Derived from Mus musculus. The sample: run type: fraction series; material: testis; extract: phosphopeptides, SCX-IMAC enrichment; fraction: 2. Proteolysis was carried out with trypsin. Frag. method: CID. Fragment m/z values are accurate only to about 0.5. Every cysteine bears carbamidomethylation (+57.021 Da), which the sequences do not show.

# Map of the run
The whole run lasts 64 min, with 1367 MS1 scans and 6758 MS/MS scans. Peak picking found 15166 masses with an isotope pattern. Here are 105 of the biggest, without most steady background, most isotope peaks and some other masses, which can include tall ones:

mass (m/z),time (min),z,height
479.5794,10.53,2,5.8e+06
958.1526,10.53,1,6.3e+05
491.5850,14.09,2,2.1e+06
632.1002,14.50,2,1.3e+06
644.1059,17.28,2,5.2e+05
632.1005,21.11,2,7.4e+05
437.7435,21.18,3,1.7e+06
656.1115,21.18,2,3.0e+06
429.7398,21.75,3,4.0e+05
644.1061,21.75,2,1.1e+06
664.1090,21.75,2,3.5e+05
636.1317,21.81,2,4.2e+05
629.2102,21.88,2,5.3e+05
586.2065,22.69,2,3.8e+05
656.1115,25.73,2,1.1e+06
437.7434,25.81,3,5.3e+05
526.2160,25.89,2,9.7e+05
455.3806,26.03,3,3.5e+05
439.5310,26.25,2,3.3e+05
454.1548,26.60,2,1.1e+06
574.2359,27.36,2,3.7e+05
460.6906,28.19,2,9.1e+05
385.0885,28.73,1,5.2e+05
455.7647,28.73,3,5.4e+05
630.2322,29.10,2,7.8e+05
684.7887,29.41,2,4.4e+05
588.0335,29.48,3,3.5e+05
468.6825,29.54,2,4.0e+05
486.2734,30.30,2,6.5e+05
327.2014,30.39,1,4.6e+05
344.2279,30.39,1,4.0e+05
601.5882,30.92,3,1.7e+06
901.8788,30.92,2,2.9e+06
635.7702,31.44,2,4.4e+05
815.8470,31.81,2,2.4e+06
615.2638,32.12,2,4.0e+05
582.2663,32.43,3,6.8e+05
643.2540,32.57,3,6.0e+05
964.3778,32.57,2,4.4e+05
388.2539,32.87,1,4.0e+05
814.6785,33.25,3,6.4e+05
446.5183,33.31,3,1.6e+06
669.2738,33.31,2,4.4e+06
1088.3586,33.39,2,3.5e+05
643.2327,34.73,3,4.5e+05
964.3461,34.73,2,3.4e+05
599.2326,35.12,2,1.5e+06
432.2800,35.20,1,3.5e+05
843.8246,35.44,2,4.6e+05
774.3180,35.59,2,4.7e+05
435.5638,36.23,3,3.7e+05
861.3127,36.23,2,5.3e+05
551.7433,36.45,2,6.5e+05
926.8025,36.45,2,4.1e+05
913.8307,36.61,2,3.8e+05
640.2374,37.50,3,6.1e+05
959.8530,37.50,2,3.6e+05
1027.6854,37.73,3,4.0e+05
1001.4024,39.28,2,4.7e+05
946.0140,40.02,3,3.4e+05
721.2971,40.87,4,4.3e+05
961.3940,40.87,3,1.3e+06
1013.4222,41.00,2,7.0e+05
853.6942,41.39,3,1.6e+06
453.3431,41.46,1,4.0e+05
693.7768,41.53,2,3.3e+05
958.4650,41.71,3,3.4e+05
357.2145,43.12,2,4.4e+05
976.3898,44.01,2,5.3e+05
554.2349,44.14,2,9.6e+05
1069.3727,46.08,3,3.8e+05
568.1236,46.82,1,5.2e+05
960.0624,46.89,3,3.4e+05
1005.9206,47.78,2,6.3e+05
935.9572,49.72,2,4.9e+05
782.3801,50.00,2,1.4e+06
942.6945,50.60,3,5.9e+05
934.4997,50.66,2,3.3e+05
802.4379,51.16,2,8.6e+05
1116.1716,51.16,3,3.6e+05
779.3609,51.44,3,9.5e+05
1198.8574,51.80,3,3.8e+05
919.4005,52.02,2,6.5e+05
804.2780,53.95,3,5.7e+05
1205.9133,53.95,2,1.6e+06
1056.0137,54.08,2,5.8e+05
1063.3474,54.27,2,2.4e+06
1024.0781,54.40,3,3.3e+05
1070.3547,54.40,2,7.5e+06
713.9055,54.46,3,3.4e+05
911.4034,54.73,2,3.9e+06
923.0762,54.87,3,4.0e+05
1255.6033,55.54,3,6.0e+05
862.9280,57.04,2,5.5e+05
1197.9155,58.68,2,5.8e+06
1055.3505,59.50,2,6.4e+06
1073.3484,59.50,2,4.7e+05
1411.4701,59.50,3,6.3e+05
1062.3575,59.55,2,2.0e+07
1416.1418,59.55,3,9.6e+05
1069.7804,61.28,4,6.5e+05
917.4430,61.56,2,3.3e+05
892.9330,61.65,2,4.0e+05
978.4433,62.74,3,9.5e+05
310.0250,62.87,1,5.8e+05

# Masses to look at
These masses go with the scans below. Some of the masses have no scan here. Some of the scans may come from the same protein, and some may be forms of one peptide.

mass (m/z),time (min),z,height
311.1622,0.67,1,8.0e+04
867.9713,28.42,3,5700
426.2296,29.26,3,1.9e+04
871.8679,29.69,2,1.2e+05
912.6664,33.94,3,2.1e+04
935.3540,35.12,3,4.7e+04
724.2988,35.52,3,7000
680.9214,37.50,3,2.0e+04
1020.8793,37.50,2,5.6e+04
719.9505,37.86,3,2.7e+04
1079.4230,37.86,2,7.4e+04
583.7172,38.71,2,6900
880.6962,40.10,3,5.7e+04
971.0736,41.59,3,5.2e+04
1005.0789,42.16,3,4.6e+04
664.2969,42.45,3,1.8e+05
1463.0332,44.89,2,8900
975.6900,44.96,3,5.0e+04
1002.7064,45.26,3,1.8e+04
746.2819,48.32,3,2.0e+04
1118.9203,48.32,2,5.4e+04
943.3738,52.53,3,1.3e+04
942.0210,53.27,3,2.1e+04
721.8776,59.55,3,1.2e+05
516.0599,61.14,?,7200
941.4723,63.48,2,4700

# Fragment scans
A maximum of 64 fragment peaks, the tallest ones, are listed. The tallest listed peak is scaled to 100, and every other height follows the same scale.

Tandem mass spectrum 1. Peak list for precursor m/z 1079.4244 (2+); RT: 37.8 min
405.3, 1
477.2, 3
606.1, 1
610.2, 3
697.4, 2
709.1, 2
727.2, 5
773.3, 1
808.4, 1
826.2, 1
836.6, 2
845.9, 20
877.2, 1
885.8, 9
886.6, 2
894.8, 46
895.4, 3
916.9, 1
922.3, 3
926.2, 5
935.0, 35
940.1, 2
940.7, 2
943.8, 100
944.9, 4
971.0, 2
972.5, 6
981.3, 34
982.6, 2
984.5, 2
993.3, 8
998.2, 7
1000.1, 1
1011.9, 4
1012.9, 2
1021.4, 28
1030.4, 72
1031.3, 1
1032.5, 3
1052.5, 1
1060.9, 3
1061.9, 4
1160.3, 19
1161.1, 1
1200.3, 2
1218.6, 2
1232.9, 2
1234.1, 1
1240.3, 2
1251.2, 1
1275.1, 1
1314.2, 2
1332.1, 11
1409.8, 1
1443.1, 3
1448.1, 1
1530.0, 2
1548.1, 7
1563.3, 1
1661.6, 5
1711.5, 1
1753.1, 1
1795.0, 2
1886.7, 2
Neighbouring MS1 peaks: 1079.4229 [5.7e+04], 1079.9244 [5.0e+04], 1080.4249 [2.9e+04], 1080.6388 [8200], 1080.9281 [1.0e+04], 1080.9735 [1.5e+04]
Fragment ions:
477.2: y4
610.2: b6
845.9: y15-H3PO4++
894.8: y16-H3PO4++
922.3: y7-H2O
935.0: y16-H2O++
943.8: y16++
981.3: b10-NH3
993.3: y17++
998.2: b10
1030.4: p-H3PO4++
1160.3: y9
1332.1: y11
1443.1: y12-H2O
1548.1: y13
1563.3: y14-H3PO4
1661.6: y14
Proposed peptide: TAVPQLSEGDGYS[+79.9663]S[+79.9663]ENTSR 85%; else TAVPQLSEGDGYS[+79.9663]SENTS[+79.9663]R 5%
Protein: Histone-lysine N-methyltransferase SETD2 (Setd2, E9Q5F9)

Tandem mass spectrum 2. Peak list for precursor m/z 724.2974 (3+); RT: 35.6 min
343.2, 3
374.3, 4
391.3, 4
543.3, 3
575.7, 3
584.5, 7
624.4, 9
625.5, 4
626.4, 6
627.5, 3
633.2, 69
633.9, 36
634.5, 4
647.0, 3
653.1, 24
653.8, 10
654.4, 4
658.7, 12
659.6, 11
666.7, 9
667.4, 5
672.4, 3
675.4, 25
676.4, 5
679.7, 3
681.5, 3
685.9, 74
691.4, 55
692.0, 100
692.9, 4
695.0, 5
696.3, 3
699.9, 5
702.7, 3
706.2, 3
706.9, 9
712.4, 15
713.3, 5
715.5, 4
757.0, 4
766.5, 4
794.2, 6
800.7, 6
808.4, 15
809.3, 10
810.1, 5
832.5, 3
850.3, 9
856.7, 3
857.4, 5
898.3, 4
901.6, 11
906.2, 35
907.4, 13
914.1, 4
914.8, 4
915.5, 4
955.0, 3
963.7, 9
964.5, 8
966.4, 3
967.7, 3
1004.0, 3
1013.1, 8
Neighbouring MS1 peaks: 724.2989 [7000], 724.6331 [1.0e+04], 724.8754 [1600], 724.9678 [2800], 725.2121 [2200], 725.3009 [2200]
Fragment ions: no ion series assigned
Proposed peptide: not identified

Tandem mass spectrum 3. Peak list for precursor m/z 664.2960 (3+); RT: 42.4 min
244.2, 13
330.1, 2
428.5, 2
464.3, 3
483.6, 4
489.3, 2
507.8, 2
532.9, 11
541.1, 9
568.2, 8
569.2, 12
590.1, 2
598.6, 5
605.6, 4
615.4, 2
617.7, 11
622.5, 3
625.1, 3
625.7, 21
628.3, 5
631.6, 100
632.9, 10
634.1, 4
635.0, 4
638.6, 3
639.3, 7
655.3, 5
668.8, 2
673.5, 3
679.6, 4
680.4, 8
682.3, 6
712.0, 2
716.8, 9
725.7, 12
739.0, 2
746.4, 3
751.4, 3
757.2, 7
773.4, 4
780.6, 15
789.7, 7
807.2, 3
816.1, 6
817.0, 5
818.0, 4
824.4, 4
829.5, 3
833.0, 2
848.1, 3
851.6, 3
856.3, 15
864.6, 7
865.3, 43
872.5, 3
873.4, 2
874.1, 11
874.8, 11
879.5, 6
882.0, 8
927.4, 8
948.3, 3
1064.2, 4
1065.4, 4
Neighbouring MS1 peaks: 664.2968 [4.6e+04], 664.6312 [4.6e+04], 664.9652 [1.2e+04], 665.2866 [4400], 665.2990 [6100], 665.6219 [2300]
Fragment ions:
244.2: y2
483.6: y9-H3PO4++
532.9: y9++
541.1: b5
568.2: y10++
569.2: y5
617.7: y11++
628.3: b6
631.6: p-H3PO4+++
682.3: y12++
716.8: y13-H2O++
725.7: y13++
746.4: b14-H3PO4++
757.2: b7
833.0: y16-H3PO4++
856.3: b8
865.3: b16-H2O++
874.8: b16++
882.0: y16++
927.4: b9
1064.2: y9
Proposed peptide: VEQALSEVASS[+79.9663]LQS[+79.9663]SAPK 60%; else VEQALSEVASS[+79.9663]LQSS[+79.9663]APK 20%; else VEQALSEVAS[+79.9663]SLQS[+79.9663]SAPK 10%
Protein: Tetratricopeptide repeat protein 7B (Ttc7b, E9Q6P5)

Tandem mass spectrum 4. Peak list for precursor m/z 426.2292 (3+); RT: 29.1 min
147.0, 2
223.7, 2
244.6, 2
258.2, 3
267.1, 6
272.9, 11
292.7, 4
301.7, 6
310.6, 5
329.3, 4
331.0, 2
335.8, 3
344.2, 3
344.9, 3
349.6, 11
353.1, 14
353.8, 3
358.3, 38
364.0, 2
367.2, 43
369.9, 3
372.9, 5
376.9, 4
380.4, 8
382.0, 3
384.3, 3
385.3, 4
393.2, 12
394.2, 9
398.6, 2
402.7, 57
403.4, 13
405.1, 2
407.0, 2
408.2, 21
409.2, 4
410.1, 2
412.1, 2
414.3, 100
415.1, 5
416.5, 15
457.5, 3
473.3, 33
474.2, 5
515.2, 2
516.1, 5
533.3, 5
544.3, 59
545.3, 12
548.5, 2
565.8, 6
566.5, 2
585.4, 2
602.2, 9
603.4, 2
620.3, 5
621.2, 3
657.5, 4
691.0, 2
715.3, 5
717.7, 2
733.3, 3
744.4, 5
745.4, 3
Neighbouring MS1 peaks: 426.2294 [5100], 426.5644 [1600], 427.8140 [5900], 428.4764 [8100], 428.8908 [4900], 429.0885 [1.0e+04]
Fragment ions:
272.9: y6++
358.3: b7-H2O++
367.2: b7++
402.7: b8++
416.5: y9++ or y4
473.3: y5
474.2: y5 M+1
533.3: b5
544.3: y6
545.3: y6 M+1
602.2: b6-H2O
620.3: b6
621.2: b6 M+1
657.5: y7
733.3: b7
744.4: y8
Proposed peptide: HHNGSSIAGGLVK 99%
Protein: Next to BRCA1 gene 1 protein (Nbr1, P97432)

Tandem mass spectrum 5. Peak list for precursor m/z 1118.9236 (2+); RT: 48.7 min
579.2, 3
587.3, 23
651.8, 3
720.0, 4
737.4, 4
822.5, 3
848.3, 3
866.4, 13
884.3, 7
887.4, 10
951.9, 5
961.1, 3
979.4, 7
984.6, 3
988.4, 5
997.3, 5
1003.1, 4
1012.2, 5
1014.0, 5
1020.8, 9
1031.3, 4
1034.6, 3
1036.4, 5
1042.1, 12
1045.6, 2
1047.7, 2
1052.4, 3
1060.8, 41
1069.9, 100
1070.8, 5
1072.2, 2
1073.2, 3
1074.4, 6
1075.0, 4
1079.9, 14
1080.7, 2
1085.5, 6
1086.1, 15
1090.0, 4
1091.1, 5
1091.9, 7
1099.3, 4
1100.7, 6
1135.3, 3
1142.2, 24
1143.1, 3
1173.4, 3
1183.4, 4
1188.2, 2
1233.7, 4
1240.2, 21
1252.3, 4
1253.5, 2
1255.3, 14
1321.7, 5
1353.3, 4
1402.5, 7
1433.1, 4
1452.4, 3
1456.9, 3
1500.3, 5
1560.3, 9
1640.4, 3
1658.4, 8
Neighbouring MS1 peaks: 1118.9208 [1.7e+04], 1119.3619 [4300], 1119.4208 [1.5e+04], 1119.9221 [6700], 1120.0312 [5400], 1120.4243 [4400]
Fragment ions:
579.2: b5
587.3: y5-H3PO4
866.4: b8-H2O
884.3: b8
887.4: y7
979.4: b9-H2O
997.3: b9
1036.4: b10-H2O
1069.9: p-H3PO4++
1142.2: y10-H3PO4
1143.1: y10-H3PO4 M+1
1240.2: y10
1252.3: b12-H3PO4
1255.3: y11-H3PO4
1353.3: y11
1402.5: y12-H3PO4
1500.3: y12
1560.3: y14-H3PO4
1640.4: y14-H2O
1658.4: y14
Proposed peptide: SSQFEGTFLGS[+79.9663]ESDEDS[+79.9663]VR 50%; else SSQFEGTFLGS[+79.9663]ES[+79.9663]DEDSVR 30%; else SSQFEGTFLGSES[+79.9663]DEDS[+79.9663]VR 15%
Protein: Histone-lysine N-methyltransferase SETD2 (Setd2, E9Q5F9)

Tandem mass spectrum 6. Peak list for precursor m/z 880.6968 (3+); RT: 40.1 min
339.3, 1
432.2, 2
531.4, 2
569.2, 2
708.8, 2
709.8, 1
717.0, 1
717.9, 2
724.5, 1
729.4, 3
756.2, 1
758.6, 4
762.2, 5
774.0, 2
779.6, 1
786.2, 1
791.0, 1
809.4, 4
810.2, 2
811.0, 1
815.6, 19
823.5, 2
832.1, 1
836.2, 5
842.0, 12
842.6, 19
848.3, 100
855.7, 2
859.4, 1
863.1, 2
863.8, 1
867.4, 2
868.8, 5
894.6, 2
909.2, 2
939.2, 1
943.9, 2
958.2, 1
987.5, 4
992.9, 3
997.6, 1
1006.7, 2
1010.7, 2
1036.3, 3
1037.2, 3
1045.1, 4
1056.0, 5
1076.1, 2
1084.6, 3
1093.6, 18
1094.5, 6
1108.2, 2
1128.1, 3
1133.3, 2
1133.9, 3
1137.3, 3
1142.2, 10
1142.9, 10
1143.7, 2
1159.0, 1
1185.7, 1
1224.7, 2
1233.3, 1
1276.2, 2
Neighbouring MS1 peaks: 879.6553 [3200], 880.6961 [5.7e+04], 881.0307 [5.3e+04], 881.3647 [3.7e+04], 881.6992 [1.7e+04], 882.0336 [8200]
Fragment ions:
432.2: y4
569.2: b6
717.9: b15-H3PO4++
762.2: y21+++
774.0: y14-H2O++
842.0: y24-H2O+++
848.3: p-H3PO4+++
868.8: y16++
894.6: b18-H3PO4++
987.5: y19-H3PO4++
1006.7: b20-H3PO4++
1036.3: y19++
1045.1: y20-H3PO4++
1056.0: b21-H3PO4++
1084.6: b22-H3PO4++
1093.6: y21-H3PO4++
1128.1: b23-H3PO4++
1137.3: y22-H3PO4++
1142.2: y21++
Proposed peptide: VGLSPDS[+79.9663]PAGDRNSVGS[+79.9663]EGS[+79.9663]VGSIR 50%; else VGLSPDSPAGDRNS[+79.9663]VGS[+79.9663]EGS[+79.9663]VGSIR 25%; else VGLSPDS[+79.9663]PAGDRNS[+79.9663]VGSEGS[+79.9663]VGSIR 10%; else VGLSPDS[+79.9663]PAGDRNS[+79.9663]VGS[+79.9663]EGSVGSIR 5%
Protein: Caskin-2 (Caskin2, Q8VHK1)

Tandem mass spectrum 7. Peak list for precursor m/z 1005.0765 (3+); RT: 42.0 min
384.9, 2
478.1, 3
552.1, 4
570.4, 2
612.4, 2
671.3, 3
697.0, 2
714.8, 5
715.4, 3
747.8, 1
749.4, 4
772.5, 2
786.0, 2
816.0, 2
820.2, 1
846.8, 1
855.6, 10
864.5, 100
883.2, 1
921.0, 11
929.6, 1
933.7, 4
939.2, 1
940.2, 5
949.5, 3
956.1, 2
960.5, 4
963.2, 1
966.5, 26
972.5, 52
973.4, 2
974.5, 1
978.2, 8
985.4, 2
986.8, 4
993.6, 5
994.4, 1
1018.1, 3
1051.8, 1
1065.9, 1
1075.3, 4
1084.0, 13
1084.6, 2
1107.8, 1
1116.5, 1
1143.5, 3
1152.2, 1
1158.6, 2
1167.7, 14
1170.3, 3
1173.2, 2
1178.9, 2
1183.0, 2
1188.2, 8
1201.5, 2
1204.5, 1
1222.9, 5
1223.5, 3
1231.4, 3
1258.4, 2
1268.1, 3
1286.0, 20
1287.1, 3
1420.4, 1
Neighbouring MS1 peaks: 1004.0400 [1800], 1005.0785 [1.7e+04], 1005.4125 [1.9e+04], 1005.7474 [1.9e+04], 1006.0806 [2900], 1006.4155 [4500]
Fragment ions:
552.1: b5
570.4: y10++
772.5: y14++
855.6: y16-H2O++
864.5: y16++
921.0: y17++
949.5: y18++
966.5: b19++
972.5: p-H3PO4+++
978.2: y19++
1075.3: b11-H3PO4
1084.0: y21++
1158.6: y22-H2O++
1167.7: y22++
1173.2: b11
Proposed peptide: [-17.0265]-QS[+79.9663]SGEQS[+79.9663]PDGGLPSDSSDGQGERPLNLR 50%; else [-17.0265]-QSS[+79.9663]GEQS[+79.9663]PDGGLPSDSSDGQGERPLNLR 50%
Protein: NGFI-A-binding protein 1 (Nab1, Q61122)

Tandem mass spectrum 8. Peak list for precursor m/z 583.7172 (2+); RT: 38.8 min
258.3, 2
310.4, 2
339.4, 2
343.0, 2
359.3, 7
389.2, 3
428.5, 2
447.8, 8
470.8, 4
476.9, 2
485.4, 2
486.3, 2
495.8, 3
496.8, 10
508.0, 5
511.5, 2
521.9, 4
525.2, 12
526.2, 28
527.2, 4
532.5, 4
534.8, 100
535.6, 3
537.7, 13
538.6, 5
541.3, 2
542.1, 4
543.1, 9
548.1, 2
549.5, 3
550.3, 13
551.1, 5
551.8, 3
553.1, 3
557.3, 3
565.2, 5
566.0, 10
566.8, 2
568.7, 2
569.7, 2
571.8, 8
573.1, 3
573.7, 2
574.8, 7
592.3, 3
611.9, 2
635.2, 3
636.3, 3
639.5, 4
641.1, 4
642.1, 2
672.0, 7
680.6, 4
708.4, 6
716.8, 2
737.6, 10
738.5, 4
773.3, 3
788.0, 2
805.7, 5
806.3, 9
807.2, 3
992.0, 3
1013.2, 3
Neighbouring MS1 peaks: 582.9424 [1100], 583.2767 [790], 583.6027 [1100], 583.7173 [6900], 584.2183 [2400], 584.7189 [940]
Fragment ions:
359.3: y3
447.8: y7-H3PO4++
496.8: y7++
526.2: y4
527.2: y4 M+1
534.8: p-H3PO4++
541.3: y5-H3PO4
543.1: b5-H3PO4
708.4: y6-H3PO4
806.3: y6
Proposed peptide: SSWS[+79.9663]LS[+79.9663]PSR 95%
Protein: CLK4-associating serine/arginine rich protein (Clasrp, Q8CFC7)

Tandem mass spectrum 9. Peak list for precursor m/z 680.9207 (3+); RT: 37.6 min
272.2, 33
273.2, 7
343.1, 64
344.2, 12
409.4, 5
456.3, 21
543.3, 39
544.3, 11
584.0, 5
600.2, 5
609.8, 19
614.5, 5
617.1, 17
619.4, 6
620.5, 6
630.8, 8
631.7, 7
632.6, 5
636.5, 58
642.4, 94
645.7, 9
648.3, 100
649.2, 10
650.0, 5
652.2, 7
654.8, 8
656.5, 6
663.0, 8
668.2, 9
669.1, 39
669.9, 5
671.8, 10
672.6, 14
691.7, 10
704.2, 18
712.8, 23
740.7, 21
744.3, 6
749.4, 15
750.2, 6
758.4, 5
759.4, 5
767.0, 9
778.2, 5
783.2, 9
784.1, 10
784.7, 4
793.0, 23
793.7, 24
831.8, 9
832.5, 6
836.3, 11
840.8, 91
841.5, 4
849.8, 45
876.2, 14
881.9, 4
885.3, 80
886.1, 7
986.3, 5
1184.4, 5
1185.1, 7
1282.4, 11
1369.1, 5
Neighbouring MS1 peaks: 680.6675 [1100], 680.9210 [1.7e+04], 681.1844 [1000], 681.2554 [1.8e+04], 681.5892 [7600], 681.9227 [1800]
Fragment ions:
272.2: y2
343.1: y3
456.3: y4
543.3: y5
544.3: y5 M+1
600.2: b5-NH3
617.1: b5
620.5: y11-H3PO4++
636.5: b11-H3PO4++
648.3: p-H3PO4+++
669.1: y11++
672.6: y6
704.2: b6
712.8: y12++
740.7: b12-H2O++
744.3: b13-H3PO4++
759.4: y7
793.7: b13++
836.3: b15-H3PO4++
840.8: b14-H2O++
849.8: b14++
876.2: b15-H2O++
885.3: b15++
986.3: b8
1184.4: b10-H3PO4
1282.4: b10
Proposed peptide: MNEEISS[+79.9663]DS[+79.9663]ESESLAPR 75%; else MNEEISS[+79.9663]DSES[+79.9663]ESLAPR 15%
Protein: U3 small nucleolar RNA-interacting protein 2 (Rrp9, Q91WM3)

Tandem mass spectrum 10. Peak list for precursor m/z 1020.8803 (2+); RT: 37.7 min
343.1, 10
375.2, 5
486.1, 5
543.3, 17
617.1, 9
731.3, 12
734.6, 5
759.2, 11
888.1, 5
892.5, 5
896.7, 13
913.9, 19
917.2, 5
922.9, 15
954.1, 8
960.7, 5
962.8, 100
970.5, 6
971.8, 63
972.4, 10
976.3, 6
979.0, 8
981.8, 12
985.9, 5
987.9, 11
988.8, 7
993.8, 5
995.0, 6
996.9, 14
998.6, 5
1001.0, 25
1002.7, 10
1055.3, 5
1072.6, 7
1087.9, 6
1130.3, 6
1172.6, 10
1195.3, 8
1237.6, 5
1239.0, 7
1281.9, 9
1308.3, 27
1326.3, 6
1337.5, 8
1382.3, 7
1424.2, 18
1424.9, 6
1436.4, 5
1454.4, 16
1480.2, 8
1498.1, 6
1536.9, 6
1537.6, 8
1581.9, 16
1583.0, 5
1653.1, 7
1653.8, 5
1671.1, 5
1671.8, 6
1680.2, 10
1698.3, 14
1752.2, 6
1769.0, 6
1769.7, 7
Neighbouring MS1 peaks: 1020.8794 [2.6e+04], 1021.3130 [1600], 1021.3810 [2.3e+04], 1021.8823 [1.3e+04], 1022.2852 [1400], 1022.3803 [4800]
Fragment ions:
343.1: y3
486.1: b4-H2O
543.3: y5
617.1: b5
759.2: y7
888.1: b8-H3PO4
971.8: p-H3PO4++
1326.3: y12-H3PO4
1337.5: y11
1424.2: y12
1480.2: b12-H2O
1698.3: b14
Proposed peptide: MNEEISS[+79.9663]DS[+79.9663]ESESLAPR 55%; else MNEEISS[+79.9663]DSES[+79.9663]ESLAPR 20%; else MNEEIS[+79.9663]SDS[+79.9663]ESESLAPR 10%
Protein: U3 small nucleolar RNA-interacting protein 2 (Rrp9, Q91WM3)

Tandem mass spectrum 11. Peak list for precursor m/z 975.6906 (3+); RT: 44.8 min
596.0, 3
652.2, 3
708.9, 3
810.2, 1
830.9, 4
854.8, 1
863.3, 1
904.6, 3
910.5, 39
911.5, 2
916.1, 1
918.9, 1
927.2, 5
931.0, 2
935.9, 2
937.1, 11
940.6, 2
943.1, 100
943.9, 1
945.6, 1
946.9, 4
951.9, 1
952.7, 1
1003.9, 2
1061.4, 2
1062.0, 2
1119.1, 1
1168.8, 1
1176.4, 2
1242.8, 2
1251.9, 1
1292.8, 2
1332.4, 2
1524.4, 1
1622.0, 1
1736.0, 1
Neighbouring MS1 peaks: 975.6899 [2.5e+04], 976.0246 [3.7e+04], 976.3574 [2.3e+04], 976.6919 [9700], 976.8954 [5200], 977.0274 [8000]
Fragment ions:
596.0: y10++
652.2: y11++
708.9: y12++
937.1: y16-H2O++
943.1: p-H3PO4+++
946.9: y16++
1003.9: y17++
1524.4: b14-H3PO4
Proposed peptide: [-17.0265]-QGAS[+79.9663]S[+79.9663]DDDDDSCIIIEDTEDNKDPK 85%
Protein: PAS domain containing repressor 1 (Pasd1, J9JI72)

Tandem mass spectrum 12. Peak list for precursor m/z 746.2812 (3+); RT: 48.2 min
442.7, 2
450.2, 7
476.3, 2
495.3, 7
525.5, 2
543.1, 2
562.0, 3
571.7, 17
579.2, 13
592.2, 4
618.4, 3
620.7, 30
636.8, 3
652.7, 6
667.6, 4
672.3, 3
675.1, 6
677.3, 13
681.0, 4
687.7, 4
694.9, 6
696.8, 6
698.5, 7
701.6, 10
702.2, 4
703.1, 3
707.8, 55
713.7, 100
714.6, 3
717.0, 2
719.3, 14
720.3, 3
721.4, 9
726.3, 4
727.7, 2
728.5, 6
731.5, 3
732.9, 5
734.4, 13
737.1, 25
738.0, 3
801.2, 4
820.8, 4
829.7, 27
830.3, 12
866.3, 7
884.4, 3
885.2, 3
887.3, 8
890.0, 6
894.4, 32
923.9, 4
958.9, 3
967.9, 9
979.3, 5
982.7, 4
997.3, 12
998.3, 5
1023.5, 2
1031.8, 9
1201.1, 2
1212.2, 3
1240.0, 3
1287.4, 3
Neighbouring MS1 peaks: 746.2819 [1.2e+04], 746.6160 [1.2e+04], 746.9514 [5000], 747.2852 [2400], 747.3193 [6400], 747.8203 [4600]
Fragment ions:
450.2: b4
476.3: y4
543.1: y9-H3PO4++
571.7: y10-H3PO4++
579.2: b5
592.2: y9++
620.7: y10++
677.3: y11++
701.6: y12-H3PO4++
713.7: p-H3PO4+++
719.3: b7-H2O
801.2: y13++
829.7: y14++
866.3: b8-H2O
884.4: b8
887.3: y7
890.0: b16-H3PO4++
894.4: y15++
967.9: y16++
1031.8: b18++ or y17++
Proposed peptide: SSQFEGTFLGS[+79.9663]ES[+79.9663]DEDSVR 85%; else SSQFEGTFLGS[+79.9663]ESDEDS[+79.9663]VR 10%
Protein: Histone-lysine N-methyltransferase SETD2 (Setd2, E9Q5F9)

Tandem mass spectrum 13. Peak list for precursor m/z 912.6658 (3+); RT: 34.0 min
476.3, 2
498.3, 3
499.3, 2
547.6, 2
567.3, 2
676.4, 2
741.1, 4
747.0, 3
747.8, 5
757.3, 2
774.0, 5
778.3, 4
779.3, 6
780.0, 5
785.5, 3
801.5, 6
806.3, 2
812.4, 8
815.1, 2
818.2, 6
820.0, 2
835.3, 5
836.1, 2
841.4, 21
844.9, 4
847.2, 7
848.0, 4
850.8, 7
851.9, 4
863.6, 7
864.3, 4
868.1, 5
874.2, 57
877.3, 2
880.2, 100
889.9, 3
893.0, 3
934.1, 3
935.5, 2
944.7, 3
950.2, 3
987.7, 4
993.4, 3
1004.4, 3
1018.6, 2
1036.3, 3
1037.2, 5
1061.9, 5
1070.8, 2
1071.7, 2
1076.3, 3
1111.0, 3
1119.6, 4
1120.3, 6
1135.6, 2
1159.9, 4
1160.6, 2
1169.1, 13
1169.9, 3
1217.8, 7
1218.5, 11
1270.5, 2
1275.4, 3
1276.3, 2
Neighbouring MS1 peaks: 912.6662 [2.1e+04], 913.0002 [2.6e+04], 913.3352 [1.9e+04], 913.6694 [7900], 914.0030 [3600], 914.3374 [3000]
Fragment ions:
498.3: b5
567.3: b6-H3PO4
676.4: y6
801.5: y13++
880.2: p-H3PO4+++
1169.1: y20-H3PO4++
1275.4: y21++
Proposed peptide: VSDPVS[+79.9663]S[+79.9663]SESS[+79.9663]DQEKEEEAATER 20%; else VSDPVS[+79.9663]SS[+79.9663]ESS[+79.9663]DQEKEEEAATER 20%; else VSDPVSS[+79.9663]S[+79.9663]ESS[+79.9663]DQEKEEEAATER 15%; else VSDPVS[+79.9663]S[+79.9663]SES[+79.9663]SDQEKEEEAATER 5%
Protein: Treacle protein (Tcof1, O08784), if the peptide is right

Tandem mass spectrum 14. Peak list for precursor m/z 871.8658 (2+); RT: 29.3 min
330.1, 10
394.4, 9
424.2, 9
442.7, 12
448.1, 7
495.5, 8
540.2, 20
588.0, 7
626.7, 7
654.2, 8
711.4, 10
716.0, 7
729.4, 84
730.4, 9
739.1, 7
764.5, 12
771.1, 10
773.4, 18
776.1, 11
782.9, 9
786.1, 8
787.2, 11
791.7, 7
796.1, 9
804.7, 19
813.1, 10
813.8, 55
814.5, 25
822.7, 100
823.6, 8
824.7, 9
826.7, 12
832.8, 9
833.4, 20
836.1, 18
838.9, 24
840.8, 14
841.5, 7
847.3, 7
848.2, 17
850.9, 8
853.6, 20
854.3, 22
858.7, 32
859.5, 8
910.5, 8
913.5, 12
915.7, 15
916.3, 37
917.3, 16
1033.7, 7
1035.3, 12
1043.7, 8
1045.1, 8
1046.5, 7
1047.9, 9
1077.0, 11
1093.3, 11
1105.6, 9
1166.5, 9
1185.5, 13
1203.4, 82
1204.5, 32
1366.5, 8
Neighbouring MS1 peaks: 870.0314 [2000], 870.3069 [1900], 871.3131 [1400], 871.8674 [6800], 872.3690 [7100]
Fragment ions:
540.2: b5
711.4: y7-H2O
729.4: y7
730.4: y7 M+1
822.7: p-H3PO4++
833.4: b8
910.5: y8
916.3: b9-H3PO4
917.3: b9-H3PO4 M+1
1093.3: b10-H2O
1105.6: y11-H3PO4
1185.5: y11-H2O
1203.4: y11
1204.5: y11 M+1
1366.5: b13
Proposed peptide: T[+79.9663]PSSSPPVT[+79.9663]PPASETK 50%; else TPS[+79.9663]SSPPVT[+79.9663]PPASETK 15%; else TPSSS[+79.9663]PPVT[+79.9663]PPASETK 5%; else T[+79.9663]PSSSPPVTPPAS[+79.9663]ETK 5%
Protein: Denticleless protein homolog (Dtl, Q3TLR7), if the peptide is right

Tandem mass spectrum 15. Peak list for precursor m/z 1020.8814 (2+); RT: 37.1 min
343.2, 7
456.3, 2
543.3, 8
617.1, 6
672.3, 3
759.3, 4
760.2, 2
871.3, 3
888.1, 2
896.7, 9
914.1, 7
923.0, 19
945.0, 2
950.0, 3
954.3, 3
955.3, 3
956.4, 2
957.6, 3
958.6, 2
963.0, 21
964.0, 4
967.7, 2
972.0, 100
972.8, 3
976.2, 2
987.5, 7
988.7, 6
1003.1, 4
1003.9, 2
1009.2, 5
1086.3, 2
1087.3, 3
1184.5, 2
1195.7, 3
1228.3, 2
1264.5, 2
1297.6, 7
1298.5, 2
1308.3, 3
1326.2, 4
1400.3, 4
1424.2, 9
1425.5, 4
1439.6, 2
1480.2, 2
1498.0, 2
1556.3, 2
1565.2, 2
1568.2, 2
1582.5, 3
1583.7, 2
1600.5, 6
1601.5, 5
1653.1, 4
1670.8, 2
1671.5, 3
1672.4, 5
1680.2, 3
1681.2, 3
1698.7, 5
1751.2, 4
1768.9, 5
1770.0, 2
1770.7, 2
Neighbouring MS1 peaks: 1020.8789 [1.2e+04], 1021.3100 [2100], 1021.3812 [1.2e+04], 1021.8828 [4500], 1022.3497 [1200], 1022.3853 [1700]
Fragment ions:
343.2: y3
456.3: y4
543.3: y5
617.1: b5
672.3: y6
759.3: y7
760.2: y7 M+1
871.3: b7
955.3: y16++
972.0: p-H3PO4++
1184.5: b10-H3PO4
1264.5: b10-H2O
1400.3: b12-H3PO4
1424.2: y12
1439.6: y13-H3PO4
1600.5: b14-H3PO4
1601.5: b14-H3PO4 M+1
1671.5: b15-H3PO4
1698.7: b14
Proposed peptide: MNEEISS[+79.9663]DS[+79.9663]ESESLAPR 50%; else MNEEIS[+79.9663]SDS[+79.9663]ESESLAPR 35%; else MNEEIS[+79.9663]S[+79.9663]DSESESLAPR 10%
Protein: U3 small nucleolar RNA-interacting protein 2 (Rrp9, Q91WM3)

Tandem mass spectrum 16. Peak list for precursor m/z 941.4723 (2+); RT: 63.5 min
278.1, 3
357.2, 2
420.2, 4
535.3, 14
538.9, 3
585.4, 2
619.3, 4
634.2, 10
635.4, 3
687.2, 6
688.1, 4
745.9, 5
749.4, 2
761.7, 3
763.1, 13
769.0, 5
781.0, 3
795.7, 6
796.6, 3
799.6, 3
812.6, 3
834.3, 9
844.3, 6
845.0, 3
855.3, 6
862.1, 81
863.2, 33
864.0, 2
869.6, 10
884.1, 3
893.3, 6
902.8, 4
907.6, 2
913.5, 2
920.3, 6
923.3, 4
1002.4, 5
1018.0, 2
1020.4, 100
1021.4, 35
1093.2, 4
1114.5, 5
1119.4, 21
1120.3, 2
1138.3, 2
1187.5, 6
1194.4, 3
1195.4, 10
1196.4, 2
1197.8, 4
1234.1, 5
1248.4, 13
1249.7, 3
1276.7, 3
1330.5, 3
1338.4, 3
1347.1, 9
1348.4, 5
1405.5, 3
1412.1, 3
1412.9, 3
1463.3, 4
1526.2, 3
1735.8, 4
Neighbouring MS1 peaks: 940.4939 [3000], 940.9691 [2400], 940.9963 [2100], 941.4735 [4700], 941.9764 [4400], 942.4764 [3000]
Fragment ions:
357.2: b3
420.2: y3
535.3: y4
634.2: b5
635.4: b5 M+1
763.1: b6
834.3: a7
844.3: b7-H2O
862.1: b7
863.2: b7 M+1
869.6: y14++
923.3: y7
1002.4: y8-H2O
1020.4: y8
1021.4: y8 M+1
1119.4: y9
1120.3: y9 M+1
1248.4: y10
1330.5: b11-NH3
1735.8: b14
Proposed peptide: [+43.0058]-TLVNYEVPQFLDCLK 90%
Protein: Piwi-like protein 1 (Piwil1, Q9JMB7)

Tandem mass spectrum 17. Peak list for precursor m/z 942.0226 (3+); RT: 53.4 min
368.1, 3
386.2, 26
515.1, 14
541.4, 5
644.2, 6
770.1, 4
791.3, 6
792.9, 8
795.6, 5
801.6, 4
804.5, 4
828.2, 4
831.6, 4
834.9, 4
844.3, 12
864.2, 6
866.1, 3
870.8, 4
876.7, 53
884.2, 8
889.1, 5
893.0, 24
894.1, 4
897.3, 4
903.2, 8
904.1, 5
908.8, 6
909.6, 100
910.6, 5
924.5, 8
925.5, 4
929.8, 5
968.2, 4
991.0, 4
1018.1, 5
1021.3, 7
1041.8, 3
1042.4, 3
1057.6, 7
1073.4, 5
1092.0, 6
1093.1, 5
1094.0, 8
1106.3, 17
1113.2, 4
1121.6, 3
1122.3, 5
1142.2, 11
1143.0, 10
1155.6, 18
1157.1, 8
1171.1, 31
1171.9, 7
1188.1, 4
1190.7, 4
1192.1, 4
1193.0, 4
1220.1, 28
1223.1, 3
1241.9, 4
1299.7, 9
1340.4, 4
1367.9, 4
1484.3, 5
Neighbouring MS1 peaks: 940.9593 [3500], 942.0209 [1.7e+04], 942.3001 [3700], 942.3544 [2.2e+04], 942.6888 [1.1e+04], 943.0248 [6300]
Fragment ions:
386.2: y4
515.1: y5
541.4: b4
644.2: y6
770.1: b13-H3PO4++
791.3: y7
801.6: y14-H3PO4++
844.3: b7-H2O
909.6: p-H3PO4+++
924.5: y15++
968.2: b16-H3PO4++
1021.3: y9
1041.8: b17-H3PO4++
1106.3: b18-H3PO4++ or b9-H2O
1142.2: y19++
1155.6: b18++
1157.1: y20-H3PO4++
1171.1: b19-H3PO4++
1220.1: b19++
1299.7: y21++
1484.3: y12
Proposed peptide: LLWKPS[+79.9663]GDFTDS[+79.9663]ES[+79.9663]DDFEEPGGR 55%; else LLWKPS[+79.9663]GDFT[+79.9663]DSES[+79.9663]DDFEEPGGR 20%; else LLWKPSGDFT[+79.9663]DS[+79.9663]ES[+79.9663]DDFEEPGGR 15%; else LLWKPS[+79.9663]GDFT[+79.9663]DS[+79.9663]ESDDFEEPGGR 5%
Protein: Glycerol-3-phosphate acyltransferase 2, mitochondrial (Gpat2, Q14DK4)

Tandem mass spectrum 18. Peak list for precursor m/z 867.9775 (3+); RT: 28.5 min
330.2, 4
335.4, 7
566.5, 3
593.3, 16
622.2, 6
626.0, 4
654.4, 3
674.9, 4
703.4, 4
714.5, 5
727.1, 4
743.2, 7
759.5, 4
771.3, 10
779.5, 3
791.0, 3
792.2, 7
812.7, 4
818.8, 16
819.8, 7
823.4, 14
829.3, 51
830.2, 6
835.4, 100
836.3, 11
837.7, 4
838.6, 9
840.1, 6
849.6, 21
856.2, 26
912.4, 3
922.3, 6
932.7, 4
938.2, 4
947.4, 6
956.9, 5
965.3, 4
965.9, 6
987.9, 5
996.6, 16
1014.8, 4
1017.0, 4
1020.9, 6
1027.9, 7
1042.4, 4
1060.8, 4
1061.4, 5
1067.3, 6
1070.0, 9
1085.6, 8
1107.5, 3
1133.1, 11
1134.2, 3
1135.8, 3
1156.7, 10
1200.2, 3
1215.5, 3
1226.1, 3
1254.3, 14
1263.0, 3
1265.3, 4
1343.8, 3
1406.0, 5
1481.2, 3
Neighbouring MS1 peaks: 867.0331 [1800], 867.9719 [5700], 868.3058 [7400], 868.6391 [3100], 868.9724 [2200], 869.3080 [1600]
Fragment ions:
593.3: y4
626.0: y11-H3PO4++
654.4: b7-H2O
674.9: y11++
759.5: b8
771.3: b15++
779.5: y6
829.3: b16++
835.4: p-H3PO4+++
838.6: y14++
912.4: b17++
922.3: y15++
965.9: y16++
996.6: b19-H2O++
1020.9: b20-H3PO4++
1070.0: b20++
1085.6: b21-H3PO4++ or b11-H3PO4
1156.7: b12-H3PO4
1254.3: b12
Proposed peptide: SPTPSTTSS[+79.9663]PCASEADS[+79.9663]GEEECR 75%; else SPTPSTTSS[+79.9663]PCAS[+79.9663]EADSGEEECR 5%
Protein: Protein phosphatase Slingshot homolog 2 (Ssh2, Q5SW75), if the peptide is right

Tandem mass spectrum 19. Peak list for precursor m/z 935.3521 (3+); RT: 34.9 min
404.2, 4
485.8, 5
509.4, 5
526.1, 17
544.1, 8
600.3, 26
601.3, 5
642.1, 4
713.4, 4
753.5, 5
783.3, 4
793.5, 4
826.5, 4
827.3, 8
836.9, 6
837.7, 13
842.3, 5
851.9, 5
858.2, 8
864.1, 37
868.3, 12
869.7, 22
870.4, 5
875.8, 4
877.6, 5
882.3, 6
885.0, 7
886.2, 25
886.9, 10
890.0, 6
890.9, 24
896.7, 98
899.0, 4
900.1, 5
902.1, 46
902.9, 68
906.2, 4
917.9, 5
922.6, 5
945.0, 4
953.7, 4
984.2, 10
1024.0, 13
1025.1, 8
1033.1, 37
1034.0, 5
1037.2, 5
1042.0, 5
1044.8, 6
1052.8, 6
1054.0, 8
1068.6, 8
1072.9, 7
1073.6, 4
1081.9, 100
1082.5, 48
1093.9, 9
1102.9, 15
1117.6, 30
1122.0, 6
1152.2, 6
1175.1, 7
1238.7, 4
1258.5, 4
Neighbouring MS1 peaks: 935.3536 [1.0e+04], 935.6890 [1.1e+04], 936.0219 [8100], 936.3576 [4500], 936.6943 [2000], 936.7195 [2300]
Fragment ions:
404.2: y3
544.1: b6-H3PO4
600.3: y5
601.3: y5 M+1
642.1: b6
713.4: y6
827.3: b9-H3PO4 or y14-H3PO4++
875.8: y14++
902.9: p-H3PO4+++
917.9: b16++
1033.1: y18-H3PO4++ or y17++
1054.0: b19-H3PO4++
1068.6: y19-H3PO4++
1081.9: y18++
1093.9: b19-H2O++
1102.9: b19++ or b20-H3PO4++
1117.6: y19++
1152.2: b21-H3PO4++
1175.1: y20++
Proposed peptide: S[+79.9663]NSSDAPGEESS[+79.9663]S[+79.9663]ETEKEIPVEQK 20%; else SNSS[+79.9663]DAPGEESS[+79.9663]S[+79.9663]ETEKEIPVEQK 15%; else S[+79.9663]NSSDAPGEES[+79.9663]SS[+79.9663]ETEKEIPVEQK 10%; else S[+79.9663]NSSDAPGEES[+79.9663]S[+79.9663]SETEKEIPVEQK 5%
Protein: Nucleolar RNA helicase 2 (Ddx21, Q9JIK5), if the peptide is right

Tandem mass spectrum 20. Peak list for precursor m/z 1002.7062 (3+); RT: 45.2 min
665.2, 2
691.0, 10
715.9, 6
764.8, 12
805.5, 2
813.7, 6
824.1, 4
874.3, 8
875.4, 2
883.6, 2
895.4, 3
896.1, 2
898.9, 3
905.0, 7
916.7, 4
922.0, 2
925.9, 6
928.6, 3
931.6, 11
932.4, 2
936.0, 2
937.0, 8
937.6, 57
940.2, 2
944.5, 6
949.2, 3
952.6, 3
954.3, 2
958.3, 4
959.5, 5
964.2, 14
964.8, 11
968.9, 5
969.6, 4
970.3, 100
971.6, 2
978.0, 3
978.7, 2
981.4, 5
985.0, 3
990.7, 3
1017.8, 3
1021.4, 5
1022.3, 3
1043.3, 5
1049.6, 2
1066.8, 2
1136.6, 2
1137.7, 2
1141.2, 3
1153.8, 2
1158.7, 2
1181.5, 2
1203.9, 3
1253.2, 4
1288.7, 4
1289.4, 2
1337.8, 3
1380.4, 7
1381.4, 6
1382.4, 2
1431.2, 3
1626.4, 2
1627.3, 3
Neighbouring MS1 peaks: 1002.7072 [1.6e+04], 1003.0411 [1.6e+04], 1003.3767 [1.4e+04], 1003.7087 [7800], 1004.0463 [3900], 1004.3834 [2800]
Fragment ions:
691.0: y12++
764.8: b14-H3PO4++
824.1: b8-H3PO4
874.3: y8
875.4: y8 M+1
944.5: b17-H3PO4++
959.5: y17++
970.3: p-H3PO4+++
1017.8: b18-H3PO4++
1021.4: y9
1022.3: y9 M+1
1136.6: y10
1137.7: y10 M+1
1380.4: y12
1626.4: b14
Proposed peptide: M[+15.9949]GQAGS[+79.9663]T[+79.9663]IS[+79.9663]NSHAQPFDFPDDSQNAK 45%; else M[+15.9949]GQAGS[+79.9663]T[+79.9663]ISNS[+79.9663]HAQPFDFPDDSQNAK 20%; else M[+15.9949]GQAGS[+79.9663]TIS[+79.9663]NS[+79.9663]HAQPFDFPDDSQNAK 20%
Protein: Gap junction alpha-1 protein (Gja1, P23242), if the peptide is right

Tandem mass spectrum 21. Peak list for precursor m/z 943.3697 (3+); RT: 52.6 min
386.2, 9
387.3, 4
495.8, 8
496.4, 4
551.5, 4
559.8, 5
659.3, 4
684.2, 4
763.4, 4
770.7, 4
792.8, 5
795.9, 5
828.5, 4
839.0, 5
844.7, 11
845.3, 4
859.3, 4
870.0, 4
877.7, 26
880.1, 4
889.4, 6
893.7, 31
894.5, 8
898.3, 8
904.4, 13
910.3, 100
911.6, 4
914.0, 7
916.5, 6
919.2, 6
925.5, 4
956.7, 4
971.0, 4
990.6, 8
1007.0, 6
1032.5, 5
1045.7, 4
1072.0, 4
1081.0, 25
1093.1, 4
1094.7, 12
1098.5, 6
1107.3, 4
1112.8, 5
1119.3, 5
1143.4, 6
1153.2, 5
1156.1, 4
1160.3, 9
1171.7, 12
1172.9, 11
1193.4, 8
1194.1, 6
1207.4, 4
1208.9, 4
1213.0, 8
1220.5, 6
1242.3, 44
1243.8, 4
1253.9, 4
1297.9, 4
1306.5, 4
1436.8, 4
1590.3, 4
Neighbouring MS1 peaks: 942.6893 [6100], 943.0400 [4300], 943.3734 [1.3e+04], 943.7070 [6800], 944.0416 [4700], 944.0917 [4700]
Fragment ions:
763.4: y6-NH3
795.9: b14++
893.7: y7
990.6: y8
1081.0: y18++
1143.4: b10-NH3
1160.3: b10
Proposed peptide: LEASS[+79.9663]VPNS[+79.9663]DDDAESCPICLNAFR as its M+1 isotope 25%; else LEAS[+79.9663]SVPNS[+79.9663]DDDAESCPICLNAFR as its M+1 isotope 25%; else LEASS[+79.9663]VPNSDDDAES[+79.9663]CPICLNAFR as its M+1 isotope 10%; else LEAS[+79.9663]SVPNSDDDAES[+79.9663]CPICLNAFR as its M+1 isotope 10%
Protein: PHD and RING finger domain-containing protein 1 (Phrf1, A6H619), if the peptide is right

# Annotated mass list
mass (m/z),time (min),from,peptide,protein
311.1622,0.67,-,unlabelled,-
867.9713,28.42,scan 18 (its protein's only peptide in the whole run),SPTPSTTSS[+79.9663]PCASEADS[+79.9663]GEEECR (uncertain),"Ssh2, if the peptide is right (rests on one peptide)"
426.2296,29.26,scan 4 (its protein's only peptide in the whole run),HHNGSSIAGGLVK,Nbr1 (rests on one peptide)
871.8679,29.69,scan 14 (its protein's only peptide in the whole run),T[+79.9663]PSSSPPVT[+79.9663]PPASETK (uncertain),"Dtl, if the peptide is right (rests on one peptide)"
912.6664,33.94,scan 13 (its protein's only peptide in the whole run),VSDPVS[+79.9663]S[+79.9663]SESS[+79.9663]DQEKEEEAATER (only a guess),"Tcof1, if the peptide is right (rests on one peptide)"
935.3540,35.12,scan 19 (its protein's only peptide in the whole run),S[+79.9663]NSSDAPGEESS[+79.9663]S[+79.9663]ETEKEIPVEQK (only a guess),"Ddx21, if the peptide is right (rests on one peptide)"
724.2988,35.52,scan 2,unlabelled,-
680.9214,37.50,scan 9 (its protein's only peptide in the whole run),MNEEISS[+79.9663]DS[+79.9663]ESESLAPR (site uncertain),Rrp9 (rests on one peptide)
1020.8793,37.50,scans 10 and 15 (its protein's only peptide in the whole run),MNEEISS[+79.9663]DS[+79.9663]ESESLAPR (site uncertain),Rrp9 (rests on one peptide)
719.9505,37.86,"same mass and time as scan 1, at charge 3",TAVPQLSEGDGYS[+79.9663]S[+79.9663]ENTSR (site uncertain),Setd2
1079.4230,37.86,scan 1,TAVPQLSEGDGYS[+79.9663]S[+79.9663]ENTSR (site uncertain),Setd2
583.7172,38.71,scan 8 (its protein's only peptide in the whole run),SSWS[+79.9663]LS[+79.9663]PSR,Clasrp (rests on one peptide)
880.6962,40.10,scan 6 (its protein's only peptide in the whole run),VGLSPDS[+79.9663]PAGDRNSVGS[+79.9663]EGS[+79.9663]VGSIR (site uncertain),Caskin2 (rests on one peptide)
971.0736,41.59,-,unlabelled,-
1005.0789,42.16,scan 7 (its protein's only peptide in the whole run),[-17.0265]-QS[+79.9663]SGEQS[+79.9663]PDGGLPSDSSDGQGERPLNLR (site uncertain),Nab1 (rests on one peptide)
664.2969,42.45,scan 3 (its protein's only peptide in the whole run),VEQALSEVASS[+79.9663]LQS[+79.9663]SAPK (site uncertain),Ttc7b (rests on one peptide)
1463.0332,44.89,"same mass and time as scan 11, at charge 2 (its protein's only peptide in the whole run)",[-17.0265]-QGAS[+79.9663]S[+79.9663]DDDDDSCIIIEDTEDNKDPK,Pasd1 (rests on one peptide)
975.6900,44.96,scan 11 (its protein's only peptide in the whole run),[-17.0265]-QGAS[+79.9663]S[+79.9663]DDDDDSCIIIEDTEDNKDPK,Pasd1 (rests on one peptide)
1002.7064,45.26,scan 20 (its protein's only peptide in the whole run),M[+15.9949]GQAGS[+79.9663]T[+79.9663]IS[+79.9663]NSHAQPFDFPDDSQNAK (only a guess),"Gja1, if the peptide is right (rests on one peptide)"
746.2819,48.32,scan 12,SSQFEGTFLGS[+79.9663]ES[+79.9663]DEDSVR (site uncertain),Setd2
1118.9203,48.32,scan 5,SSQFEGTFLGS[+79.9663]ESDEDS[+79.9663]VR (site uncertain),Setd2
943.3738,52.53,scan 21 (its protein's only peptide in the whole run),LEASS[+79.9663]VPNS[+79.9663]DDDAESCPICLNAFR as its M+1 isotope (only a guess),"Phrf1, if the peptide is right (rests on one peptide)"
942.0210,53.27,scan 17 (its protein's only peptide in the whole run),LLWKPS[+79.9663]GDFTDS[+79.9663]ES[+79.9663]DDFEEPGGR (site uncertain),Gpat2 (rests on one peptide)
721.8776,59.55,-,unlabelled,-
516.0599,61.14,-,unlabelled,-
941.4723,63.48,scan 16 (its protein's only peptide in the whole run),[+43.0058]-TLVNYEVPQFLDCLK,Piwil1 (rests on one peptide)

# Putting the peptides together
- Scans 1, 5 and 12: 2 peptides of Histone-lysine N-methyltransferase SETD2 (Setd2, E9Q5F9). These scans cover residues 312-330 and 1806-1824 of its 2537 residues.